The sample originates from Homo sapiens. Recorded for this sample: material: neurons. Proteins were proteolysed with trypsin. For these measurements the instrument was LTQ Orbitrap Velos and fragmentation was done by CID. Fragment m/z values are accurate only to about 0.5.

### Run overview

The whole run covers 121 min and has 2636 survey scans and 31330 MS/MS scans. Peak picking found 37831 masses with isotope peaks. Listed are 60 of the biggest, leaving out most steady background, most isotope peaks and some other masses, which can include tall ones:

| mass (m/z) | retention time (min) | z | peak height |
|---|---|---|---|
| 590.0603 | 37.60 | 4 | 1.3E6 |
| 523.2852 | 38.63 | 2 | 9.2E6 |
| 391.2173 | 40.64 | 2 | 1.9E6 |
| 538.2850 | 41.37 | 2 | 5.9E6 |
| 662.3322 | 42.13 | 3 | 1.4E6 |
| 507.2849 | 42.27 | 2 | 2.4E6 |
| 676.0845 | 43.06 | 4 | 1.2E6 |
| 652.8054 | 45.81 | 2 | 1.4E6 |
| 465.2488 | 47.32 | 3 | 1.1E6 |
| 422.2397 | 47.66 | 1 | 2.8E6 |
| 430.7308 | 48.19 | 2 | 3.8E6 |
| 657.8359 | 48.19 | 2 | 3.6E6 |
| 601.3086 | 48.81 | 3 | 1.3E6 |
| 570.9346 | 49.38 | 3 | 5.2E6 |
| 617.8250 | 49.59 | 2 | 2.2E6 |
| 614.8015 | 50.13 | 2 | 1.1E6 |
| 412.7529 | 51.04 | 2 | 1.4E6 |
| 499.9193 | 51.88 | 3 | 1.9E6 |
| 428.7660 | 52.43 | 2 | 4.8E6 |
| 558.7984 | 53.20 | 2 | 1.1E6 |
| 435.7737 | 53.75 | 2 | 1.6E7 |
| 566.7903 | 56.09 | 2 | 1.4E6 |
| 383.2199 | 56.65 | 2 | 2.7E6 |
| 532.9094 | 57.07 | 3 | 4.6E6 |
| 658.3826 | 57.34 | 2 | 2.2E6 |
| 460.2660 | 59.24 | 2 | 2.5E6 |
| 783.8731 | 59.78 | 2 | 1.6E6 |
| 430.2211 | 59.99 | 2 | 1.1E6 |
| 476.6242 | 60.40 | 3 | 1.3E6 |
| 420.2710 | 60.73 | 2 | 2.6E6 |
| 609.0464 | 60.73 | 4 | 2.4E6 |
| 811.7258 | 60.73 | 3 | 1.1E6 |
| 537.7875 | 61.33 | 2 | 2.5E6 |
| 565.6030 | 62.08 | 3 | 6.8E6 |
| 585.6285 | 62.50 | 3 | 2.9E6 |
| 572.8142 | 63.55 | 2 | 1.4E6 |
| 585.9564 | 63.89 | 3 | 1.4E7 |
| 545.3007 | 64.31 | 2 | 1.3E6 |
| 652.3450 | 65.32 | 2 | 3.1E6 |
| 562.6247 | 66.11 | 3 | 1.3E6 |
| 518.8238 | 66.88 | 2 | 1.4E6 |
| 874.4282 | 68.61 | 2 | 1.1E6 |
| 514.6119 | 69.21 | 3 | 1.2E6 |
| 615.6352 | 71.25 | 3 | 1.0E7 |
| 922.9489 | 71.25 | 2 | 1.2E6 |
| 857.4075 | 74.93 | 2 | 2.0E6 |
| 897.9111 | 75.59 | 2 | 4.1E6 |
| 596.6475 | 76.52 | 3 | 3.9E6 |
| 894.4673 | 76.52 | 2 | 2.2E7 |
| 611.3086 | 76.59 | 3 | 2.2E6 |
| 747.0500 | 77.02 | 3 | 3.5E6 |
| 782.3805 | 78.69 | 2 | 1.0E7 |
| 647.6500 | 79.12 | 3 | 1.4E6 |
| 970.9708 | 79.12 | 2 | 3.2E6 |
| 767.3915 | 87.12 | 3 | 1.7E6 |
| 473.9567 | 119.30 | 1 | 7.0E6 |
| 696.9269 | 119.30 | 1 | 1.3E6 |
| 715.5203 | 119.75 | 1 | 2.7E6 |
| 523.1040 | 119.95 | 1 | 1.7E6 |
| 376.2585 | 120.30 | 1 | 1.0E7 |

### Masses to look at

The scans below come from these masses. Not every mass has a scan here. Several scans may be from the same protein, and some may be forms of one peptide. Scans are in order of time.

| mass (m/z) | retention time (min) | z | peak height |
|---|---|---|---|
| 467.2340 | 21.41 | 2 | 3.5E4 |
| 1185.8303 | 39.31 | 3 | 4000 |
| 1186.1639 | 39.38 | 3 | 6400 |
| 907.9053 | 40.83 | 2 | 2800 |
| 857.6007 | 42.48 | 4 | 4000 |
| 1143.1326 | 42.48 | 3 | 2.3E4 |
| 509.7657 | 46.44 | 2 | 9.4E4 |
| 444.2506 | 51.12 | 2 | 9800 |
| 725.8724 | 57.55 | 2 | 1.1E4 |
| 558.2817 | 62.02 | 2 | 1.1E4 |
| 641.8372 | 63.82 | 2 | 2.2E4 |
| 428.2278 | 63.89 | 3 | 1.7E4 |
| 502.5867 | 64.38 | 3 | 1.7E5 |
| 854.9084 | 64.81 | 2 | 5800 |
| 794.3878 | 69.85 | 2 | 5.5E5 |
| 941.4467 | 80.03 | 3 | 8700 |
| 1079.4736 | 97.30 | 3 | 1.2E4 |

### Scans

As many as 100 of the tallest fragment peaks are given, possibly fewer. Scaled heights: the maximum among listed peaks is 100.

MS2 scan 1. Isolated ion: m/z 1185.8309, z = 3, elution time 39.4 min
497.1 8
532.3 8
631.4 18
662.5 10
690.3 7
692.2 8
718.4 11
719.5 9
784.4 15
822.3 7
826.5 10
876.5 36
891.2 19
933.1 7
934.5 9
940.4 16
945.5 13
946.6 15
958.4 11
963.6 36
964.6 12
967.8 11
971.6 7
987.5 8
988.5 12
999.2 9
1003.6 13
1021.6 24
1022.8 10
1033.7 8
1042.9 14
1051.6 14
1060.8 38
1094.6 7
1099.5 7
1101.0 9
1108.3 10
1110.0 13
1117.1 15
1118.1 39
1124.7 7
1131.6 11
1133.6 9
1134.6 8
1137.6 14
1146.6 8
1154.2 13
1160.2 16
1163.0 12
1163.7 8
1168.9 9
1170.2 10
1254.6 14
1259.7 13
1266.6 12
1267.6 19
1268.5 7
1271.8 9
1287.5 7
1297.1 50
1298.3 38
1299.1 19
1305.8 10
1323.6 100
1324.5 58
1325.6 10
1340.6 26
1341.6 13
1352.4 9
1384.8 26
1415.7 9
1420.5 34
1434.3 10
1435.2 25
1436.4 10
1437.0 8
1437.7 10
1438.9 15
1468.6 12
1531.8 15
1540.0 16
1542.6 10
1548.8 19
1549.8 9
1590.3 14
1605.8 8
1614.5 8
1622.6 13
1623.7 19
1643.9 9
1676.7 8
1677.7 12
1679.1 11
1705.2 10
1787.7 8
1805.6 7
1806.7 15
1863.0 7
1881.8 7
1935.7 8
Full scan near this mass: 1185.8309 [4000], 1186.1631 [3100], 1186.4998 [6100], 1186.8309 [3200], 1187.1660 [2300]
Candidate: KEGGGDSSASSPTEEEQEQGEIGAC[+71.0371]SDEGTAQEGK - 0.99
Interpreted peaks: y_13 1323.6, y_13 13C 1324.5, y_24++ 1297.1, b_21++ 1060.8, b_10 876.5, b_11 963.6, y_25++ 1340.6, y_10 1021.6, b_7 631.4, y_18++ 940.4, b_22++ 1117.1, b_21-H2O++ 1051.6, b_11-H2O 945.5, y_10-H2O 1003.6, y_12 1266.6, b_11 13C 964.6, b_8 718.4, b_19++ 967.8, y_13++ 662.5, y_10 13C 1022.8, b_22-H2O++ 1108.3, y_9 934.5, y_21++ or a_13 1133.6, b_33++ or b_17 1676.7, y_16-NH3 1605.8, y_5 532.3, y_18-NH3 1863.0, y_21-H2O++ 1124.7

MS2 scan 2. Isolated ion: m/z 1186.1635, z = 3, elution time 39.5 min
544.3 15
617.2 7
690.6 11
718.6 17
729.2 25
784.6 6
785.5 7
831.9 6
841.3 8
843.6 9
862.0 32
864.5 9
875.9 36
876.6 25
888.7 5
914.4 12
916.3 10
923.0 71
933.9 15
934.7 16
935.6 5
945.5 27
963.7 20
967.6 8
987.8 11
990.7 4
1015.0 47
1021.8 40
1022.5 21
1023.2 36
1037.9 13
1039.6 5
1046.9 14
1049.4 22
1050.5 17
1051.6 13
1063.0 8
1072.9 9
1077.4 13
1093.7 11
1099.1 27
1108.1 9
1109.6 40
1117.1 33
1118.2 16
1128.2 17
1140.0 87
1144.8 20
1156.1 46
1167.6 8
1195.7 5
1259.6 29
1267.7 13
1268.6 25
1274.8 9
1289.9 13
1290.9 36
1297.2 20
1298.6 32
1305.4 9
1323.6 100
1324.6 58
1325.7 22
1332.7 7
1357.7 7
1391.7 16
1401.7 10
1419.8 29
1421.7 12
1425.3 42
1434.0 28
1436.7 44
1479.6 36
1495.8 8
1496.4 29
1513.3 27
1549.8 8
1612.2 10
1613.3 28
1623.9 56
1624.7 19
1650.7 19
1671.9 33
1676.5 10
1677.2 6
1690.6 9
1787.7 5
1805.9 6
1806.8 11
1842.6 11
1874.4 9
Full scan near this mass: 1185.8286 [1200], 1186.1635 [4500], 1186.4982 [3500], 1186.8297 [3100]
Candidate: KEGGGDSSASSPTEEEQEQGEIGAC[+71.0371]SDEGTAQEGK at M+1 - 0.80; or none of these - 0.20
Interpreted peaks: y_13 1323.6, y_13 13C 1324.6, y_14 1436.7, y_10 1021.8, y_17++ 875.9, b_14 1290.9, b_22++ 1117.1, b_15 or y_27++ 1419.8, b_28++ 1434.0, b_11-H2O 945.5, y_24++ 1297.2, b_8 718.6, a_15 1391.7, y_9 934.7, b_6 544.3, y_7 690.6, b_32++ or y_32-H2O++ 1612.2, b_15-H2O 1401.7, b_22-H2O++ 1108.1, b_19++ 967.6, b_18 1805.9, y_11 1195.7, b_18-H2O 1787.7, y_9 13C 935.6

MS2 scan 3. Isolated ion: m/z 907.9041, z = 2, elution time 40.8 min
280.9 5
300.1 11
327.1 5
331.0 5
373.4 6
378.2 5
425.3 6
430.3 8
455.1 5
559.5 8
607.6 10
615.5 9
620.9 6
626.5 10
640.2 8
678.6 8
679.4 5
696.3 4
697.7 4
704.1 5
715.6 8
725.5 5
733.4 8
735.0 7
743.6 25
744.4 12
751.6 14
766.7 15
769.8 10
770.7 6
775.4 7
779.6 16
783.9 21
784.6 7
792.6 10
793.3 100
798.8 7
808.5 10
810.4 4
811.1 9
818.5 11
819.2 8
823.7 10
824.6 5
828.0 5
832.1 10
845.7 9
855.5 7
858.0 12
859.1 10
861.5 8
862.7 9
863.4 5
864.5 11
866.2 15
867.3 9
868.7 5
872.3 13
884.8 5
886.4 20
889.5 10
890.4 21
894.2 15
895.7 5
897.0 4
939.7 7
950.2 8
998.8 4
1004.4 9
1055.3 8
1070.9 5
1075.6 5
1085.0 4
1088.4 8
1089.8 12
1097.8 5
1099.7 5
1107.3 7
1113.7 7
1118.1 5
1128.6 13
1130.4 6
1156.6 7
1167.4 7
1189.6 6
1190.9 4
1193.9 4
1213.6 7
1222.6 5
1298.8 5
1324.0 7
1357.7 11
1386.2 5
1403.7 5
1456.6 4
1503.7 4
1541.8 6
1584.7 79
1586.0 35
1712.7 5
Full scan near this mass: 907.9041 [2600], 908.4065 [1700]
Candidate: SGERPVTAGEEDEQVPD - 0.99
Interpreted peaks: b_15++ 793.3, b_15 1584.7, b_14++ 743.6, y_16++ 864.5, b_13 1357.7, b_6 626.5, y_10 1088.4, b_4 430.3, b_9 855.5, b_11 1113.7, y_11 1189.6, y_14 1541.8

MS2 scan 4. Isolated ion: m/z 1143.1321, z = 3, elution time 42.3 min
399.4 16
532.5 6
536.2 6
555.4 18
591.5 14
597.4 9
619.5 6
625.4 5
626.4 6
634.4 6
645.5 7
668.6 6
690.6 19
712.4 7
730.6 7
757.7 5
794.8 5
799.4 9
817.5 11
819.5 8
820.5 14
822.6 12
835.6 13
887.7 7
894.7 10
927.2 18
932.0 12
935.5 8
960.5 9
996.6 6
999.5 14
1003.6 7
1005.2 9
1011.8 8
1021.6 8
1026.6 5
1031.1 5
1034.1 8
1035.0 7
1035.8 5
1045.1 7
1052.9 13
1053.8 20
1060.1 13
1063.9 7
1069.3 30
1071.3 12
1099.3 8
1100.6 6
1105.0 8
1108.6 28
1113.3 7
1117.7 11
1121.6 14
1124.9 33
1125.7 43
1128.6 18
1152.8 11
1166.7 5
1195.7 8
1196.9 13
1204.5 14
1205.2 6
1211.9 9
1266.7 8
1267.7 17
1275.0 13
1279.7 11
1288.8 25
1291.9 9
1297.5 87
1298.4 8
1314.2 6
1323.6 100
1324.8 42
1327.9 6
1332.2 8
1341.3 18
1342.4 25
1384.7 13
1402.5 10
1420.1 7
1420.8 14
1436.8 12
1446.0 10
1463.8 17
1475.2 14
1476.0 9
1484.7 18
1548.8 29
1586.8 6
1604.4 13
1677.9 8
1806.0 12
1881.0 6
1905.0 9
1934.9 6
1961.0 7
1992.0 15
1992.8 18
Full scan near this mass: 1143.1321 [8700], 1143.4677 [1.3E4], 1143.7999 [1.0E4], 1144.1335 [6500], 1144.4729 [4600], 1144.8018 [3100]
Relative to scan 1, this peptide measures about 128.10 Da lighter. Shared peaks include scan 1's y_5, y_10, y_12, y_13 and y_24++. Shifted by that mass, divided by the ion's charge: scan 1's b_11 to 835.6 (b_10 here), b_21++ to 996.6 (b_20++ here).
Candidate: EGGGDSSASSPTEEEQEQGEIGAC[+71.0371]SDEGTAQEGK - 0.90
Interpreted peaks: y_13 1323.6, y_24++ 1297.5, y_13 13C 1324.8, y_21-H2O++ 1124.9, y_20++ 1069.3, y_7 690.6, b_20 13C 1992.8, b_20 1992.0, b_30-H2O++ 1475.2, b_15 1420.8, b_10 835.6, y_20-H2O++ 1060.1, y_14 1436.8, b_18 1806.0, b_10-H2O 817.5, b_18-H2O++ 894.7, b_15-H2O 1402.5, y_11 1195.7, y_8 819.5, b_17 1677.9, y_12 1266.7, y_10 1021.6, y_10-H2O 1003.6, y_5 532.5, b_20++ 996.6

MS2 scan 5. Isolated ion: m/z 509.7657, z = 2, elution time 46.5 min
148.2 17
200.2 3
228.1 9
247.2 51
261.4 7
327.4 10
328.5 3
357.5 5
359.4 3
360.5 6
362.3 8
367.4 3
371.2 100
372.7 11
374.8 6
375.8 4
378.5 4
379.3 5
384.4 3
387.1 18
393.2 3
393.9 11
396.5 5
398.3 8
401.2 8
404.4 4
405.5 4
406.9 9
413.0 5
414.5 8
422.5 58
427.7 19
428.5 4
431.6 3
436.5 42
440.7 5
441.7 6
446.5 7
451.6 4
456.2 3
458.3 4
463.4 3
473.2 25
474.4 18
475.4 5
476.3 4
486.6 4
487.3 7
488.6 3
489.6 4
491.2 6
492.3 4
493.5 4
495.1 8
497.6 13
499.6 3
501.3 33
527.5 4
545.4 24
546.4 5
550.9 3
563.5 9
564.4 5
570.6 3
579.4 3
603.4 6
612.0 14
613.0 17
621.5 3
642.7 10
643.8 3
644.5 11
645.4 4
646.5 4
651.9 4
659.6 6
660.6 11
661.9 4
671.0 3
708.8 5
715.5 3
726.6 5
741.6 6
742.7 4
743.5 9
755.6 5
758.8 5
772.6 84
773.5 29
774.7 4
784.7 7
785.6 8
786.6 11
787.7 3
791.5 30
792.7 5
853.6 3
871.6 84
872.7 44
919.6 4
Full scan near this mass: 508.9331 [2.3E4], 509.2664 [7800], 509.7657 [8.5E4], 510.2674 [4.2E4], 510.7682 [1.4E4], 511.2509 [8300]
Candidate: VKEGMNIVE - 0.99
Interpreted peaks: b_8 871.6, b_7 772.6, y_2 247.2, b_8 13C 872.7, b_8++ 436.5, y_7 791.5, b_5 545.4, y_4 474.4, y_1 148.2, y_6-H2O 644.5, b_4 414.5, y_7 13C 792.7, y_4 13C 475.4, b_5 13C 546.4, y_8 919.6, b_5-H2O 527.5, a_2 200.2, b_8-H2O 853.6

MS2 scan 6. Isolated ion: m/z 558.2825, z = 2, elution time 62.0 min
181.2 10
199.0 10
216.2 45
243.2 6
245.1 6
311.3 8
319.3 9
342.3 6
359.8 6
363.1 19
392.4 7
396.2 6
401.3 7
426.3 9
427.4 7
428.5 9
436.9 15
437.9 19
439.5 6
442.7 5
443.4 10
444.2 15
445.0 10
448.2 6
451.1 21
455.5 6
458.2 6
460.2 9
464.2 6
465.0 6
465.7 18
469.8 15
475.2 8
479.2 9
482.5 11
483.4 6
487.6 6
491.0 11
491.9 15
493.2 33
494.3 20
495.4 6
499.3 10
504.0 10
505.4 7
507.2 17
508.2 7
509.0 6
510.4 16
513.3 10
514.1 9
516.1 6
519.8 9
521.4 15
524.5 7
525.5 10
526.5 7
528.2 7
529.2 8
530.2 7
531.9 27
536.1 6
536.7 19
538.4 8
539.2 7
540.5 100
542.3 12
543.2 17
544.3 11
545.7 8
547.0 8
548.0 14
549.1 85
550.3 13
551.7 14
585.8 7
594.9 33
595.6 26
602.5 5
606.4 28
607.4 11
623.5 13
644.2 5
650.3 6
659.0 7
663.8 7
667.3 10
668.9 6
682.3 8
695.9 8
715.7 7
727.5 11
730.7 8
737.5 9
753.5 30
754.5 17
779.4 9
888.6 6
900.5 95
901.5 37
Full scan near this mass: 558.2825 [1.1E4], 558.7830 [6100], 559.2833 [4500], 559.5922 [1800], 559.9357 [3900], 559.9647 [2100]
Candidate: SQFFIC[+71.0371]TAK - 0.98
Interpreted peaks: y_7 900.5, p-H2O++ 549.1, b_2 216.2, y_7 13C 901.5, y_4 493.2, y_6 753.5, y_5 606.4, b_3 363.1, y_6 13C 754.5, b_4 510.4, b_5 623.5, y_5 13C 607.4, b_2-NH3 199.0, y_3 319.3, b_6-H2O 779.4, y_4-H2O 475.2

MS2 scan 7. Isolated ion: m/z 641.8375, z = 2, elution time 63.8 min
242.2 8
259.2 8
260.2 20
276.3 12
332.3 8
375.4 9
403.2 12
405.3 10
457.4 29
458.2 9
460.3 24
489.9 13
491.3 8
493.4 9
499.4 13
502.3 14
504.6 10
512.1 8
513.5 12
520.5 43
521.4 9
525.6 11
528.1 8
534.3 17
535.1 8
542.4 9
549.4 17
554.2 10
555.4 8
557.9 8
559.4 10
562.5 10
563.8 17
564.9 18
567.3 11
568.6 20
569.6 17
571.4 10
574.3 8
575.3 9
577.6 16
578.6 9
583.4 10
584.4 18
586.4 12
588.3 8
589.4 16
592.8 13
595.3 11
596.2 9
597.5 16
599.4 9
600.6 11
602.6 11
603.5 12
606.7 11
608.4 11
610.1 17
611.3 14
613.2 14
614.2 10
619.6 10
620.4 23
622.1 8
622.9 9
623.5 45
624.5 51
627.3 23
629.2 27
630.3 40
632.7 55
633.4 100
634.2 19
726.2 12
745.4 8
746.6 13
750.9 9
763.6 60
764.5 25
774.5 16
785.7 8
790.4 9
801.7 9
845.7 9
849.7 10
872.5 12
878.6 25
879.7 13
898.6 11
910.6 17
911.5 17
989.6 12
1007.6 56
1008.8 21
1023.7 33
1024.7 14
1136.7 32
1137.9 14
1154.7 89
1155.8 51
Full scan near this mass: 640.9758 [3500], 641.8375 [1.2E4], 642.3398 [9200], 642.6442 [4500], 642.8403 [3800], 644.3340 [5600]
Candidate: KFEDENFILK - 0.99
Interpreted peaks: y_9 1154.7, y_6 763.6, y_8 1007.6, p-H2O++ 632.7, y_9 13C 1155.8, y_4 520.5, b_8 1023.7, b_9 1136.7, y_6 13C 764.5, y_7 878.6, y_8 13C 1008.8, y_2 260.2, b_7 910.6, b_4-H2O 502.3, b_8 13C 1024.7, y_7 13C 879.7, b_2 276.3, b_3 405.3, y_4 13C 521.4, b_2-NH3 259.2, y_2-H2O 242.2

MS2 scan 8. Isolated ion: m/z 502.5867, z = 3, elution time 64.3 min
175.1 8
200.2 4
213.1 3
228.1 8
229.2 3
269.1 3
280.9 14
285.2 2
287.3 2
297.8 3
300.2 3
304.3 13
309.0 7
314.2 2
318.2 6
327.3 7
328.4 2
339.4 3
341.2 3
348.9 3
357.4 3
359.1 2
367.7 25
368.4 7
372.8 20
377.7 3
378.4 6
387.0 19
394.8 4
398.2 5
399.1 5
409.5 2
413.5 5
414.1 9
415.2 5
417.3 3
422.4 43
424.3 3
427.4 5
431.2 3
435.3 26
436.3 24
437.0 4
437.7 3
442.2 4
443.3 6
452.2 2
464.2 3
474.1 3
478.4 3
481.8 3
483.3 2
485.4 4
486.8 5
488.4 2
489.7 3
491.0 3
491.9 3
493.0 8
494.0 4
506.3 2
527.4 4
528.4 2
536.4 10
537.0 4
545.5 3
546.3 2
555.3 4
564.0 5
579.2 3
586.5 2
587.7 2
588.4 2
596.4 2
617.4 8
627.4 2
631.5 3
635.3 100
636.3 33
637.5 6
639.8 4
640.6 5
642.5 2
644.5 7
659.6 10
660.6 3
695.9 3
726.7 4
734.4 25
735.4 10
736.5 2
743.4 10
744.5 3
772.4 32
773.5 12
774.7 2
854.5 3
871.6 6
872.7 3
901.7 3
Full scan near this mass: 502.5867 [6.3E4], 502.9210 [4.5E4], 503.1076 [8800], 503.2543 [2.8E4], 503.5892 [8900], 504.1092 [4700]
Against scan 5, the neutral mass is about 487.22 Da heavier. Shared peaks include that scan's b_4, b_7 and b_8. Shifted by that mass: scan 5's y_1 to 635.3 (y_5 here), y_2 to 734.4 (y_6 here).
Candidate: VKEGMNIVEAMER - 0.99
Interpreted peaks: y_5 635.3, y_5 13C 636.3, b_7 772.4, y_3 435.3, y_6 734.4, y_6++ 367.7, b_7++ 387.0, y_2 304.3, b_7 13C 773.5, y_6 13C 735.4, b_10++ 536.4, b_6 659.6, b_4 414.1, b_2 228.1, y_1 175.1, b_8 871.6, b_6 13C 660.6, b_3 357.4, b_8 13C 872.7, y_4 506.3

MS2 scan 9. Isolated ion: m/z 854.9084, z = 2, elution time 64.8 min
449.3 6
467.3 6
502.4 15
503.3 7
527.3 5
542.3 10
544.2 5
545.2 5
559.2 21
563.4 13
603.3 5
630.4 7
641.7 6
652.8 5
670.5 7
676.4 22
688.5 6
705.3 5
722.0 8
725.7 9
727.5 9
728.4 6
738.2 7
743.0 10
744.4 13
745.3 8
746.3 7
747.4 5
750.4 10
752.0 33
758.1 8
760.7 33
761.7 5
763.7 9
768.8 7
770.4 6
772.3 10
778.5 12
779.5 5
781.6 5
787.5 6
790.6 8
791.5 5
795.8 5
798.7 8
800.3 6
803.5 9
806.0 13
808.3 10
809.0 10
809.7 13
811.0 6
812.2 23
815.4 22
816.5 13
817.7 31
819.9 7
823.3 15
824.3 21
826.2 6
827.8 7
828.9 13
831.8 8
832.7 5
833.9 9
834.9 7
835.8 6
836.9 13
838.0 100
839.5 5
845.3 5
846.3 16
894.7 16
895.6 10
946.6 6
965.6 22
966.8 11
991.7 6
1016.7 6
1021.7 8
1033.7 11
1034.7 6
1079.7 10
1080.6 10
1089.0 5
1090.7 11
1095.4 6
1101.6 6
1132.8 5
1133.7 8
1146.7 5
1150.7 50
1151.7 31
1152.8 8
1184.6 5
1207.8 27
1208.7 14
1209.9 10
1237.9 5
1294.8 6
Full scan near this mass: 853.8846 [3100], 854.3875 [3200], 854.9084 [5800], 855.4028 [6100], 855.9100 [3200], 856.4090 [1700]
Candidate: HTGPGILSMANAGPNTNG - 0.99
Interpreted peaks: b_12 1150.7, b_16++ 760.7, b_12 13C 1151.7, b_17++ 817.7, b_13 1207.8, y_9 815.4, b_7 676.4, b_10 965.6, y_6 559.2, y_5 502.4, b_13 13C 1208.7, y_8 744.4, b_6 563.4, y_9 13C 816.5, b_11 1079.7, y_6-NH3 542.3, y_8 13C 745.3, y_7 630.4

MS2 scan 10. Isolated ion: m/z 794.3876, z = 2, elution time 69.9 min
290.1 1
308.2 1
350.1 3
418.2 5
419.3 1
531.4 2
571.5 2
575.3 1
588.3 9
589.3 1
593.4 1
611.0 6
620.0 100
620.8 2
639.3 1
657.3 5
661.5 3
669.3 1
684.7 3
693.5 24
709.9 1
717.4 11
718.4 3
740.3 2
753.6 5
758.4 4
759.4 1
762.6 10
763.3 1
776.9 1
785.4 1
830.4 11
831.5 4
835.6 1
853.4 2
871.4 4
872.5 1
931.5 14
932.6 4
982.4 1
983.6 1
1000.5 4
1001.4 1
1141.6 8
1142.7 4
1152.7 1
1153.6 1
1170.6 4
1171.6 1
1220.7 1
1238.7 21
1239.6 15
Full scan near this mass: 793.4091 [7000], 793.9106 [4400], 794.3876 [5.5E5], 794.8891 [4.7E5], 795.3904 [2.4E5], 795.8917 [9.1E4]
Candidate: unknown

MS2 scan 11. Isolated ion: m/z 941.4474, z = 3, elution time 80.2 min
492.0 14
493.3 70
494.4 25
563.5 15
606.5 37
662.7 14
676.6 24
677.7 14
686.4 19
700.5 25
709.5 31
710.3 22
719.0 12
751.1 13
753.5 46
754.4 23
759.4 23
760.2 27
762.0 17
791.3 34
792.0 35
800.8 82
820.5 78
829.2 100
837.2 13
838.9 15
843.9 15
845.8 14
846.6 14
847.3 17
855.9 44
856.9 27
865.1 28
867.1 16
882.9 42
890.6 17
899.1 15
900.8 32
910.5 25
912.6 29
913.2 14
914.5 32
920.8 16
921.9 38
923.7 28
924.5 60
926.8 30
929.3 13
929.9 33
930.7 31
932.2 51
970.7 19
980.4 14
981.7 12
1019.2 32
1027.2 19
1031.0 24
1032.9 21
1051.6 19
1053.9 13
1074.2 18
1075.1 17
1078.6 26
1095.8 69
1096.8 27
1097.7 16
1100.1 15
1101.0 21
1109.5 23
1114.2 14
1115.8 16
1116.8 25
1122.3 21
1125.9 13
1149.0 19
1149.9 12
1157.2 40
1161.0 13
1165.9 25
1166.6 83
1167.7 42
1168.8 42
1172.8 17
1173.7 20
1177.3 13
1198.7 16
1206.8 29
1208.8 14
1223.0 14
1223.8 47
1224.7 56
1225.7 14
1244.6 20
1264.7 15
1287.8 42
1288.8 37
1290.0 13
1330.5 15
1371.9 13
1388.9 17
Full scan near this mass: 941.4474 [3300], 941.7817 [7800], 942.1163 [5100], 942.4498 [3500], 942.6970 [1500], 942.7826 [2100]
Against scan 6, the neutral mass is about 1706.77 Da heavier. The peaks in common include scan 6's y_4, y_5, y_6 and y_7.
Candidate: HTGPGILSM[+15.9949]ANAGPNTN[+0.9840]GSQFFIC[+71.0371]TAK - 0.90; or HTGPGILSM[+15.9949]ANAGPNTNGSQ[+0.9840]FFIC[+71.0371]TAK - 0.05
Positional isomers that this scan does not fully resolve.
Interpreted peaks, taking the likeliest candidate: y_15++ 829.2, b_12 1166.6, y_14++ 800.8, y_4 493.3, b_11 1095.8, b_13 1223.8, y_6 753.5, y_11 1287.8, b_12 13C 1167.7, y_17++ 921.9, y_5 606.5, y_11 13C 1288.8, y_7 900.8, b_11 13C 1096.8, b_23++ 1165.9, y_4 13C 494.4, b_9 910.5, y_6 13C 754.4, y_20++ 1074.2, y_10 1172.8, y_12 1388.9, y_9 1115.8, b_6 563.5

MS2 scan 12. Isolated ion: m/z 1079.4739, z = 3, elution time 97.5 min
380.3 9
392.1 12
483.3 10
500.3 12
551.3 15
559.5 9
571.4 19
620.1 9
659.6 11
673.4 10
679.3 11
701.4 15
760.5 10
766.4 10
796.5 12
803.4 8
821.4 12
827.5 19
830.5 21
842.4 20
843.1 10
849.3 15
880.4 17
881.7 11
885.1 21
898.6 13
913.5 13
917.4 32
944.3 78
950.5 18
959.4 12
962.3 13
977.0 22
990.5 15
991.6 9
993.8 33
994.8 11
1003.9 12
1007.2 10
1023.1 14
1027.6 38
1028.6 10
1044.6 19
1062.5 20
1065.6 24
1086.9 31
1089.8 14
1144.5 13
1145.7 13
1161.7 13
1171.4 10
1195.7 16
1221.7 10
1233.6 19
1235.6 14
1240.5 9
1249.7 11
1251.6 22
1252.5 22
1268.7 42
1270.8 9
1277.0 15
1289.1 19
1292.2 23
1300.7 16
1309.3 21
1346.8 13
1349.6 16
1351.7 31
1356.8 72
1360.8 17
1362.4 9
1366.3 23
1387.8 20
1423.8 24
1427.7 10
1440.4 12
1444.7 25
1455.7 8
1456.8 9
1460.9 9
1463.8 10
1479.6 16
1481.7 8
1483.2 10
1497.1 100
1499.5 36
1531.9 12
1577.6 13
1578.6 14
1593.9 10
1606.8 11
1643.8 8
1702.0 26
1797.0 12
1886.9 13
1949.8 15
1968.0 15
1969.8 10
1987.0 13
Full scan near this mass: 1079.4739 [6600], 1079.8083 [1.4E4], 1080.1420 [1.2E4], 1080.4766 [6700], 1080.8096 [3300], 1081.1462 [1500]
Candidate: no confident match

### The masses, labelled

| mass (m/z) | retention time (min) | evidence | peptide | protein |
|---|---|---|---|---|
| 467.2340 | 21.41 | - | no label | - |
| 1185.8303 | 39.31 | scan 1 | KEGGGDSSASSPTEEEQEQGEIGAC[+71.0371]SDEGTAQEGK | MARCKSL1 |
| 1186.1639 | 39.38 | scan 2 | KEGGGDSSASSPTEEEQEQGEIGAC[+71.0371]SDEGTAQEGK at M+1 (uncertain) | MARCKSL1, if the peptide is right |
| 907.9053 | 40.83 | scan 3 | SGERPVTAGEEDEQVPD | CIAO2B |
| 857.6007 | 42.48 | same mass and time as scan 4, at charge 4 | EGGGDSSASSPTEEEQEQGEIGAC[+71.0371]SDEGTAQEGK | MARCKSL1 |
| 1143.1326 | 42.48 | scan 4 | EGGGDSSASSPTEEEQEQGEIGAC[+71.0371]SDEGTAQEGK | MARCKSL1 |
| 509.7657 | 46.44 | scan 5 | VKEGMNIVE | PPIA |
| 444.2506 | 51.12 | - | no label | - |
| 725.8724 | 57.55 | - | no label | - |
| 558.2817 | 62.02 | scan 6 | SQFFIC[+71.0371]TAK | PPIA (or a close relative) |
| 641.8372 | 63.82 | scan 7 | KFEDENFILK | PPIA |
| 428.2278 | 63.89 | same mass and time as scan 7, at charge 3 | KFEDENFILK | PPIA |
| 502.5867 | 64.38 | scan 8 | VKEGMNIVEAMER | PPIA |
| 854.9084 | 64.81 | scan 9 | HTGPGILSMANAGPNTNG | PPIA |
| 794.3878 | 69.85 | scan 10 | no label | - |
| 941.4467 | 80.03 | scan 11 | HTGPGILSM[+15.9949]ANAGPNTN[+0.9840]GSQFFIC[+71.0371]TAK (site uncertain) | PPIA |
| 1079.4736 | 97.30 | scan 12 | no label | - |

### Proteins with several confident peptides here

- Scans 1 and 4: 2 peptides of MARCKS-related protein (MARCKSL1, P49006). These scans cover residues 110-144 of its 195 residues. Scan 2 may belong here too.
- Scans 5, 6, 7, 8, 9 and 11: 6 peptides of Peptidyl-prolyl cis-trans isomerase A (PPIA, P62937). These scans cover residues 82-118 and 132-144 of its 165 residues. 1 of the peptides could also come from a close relative.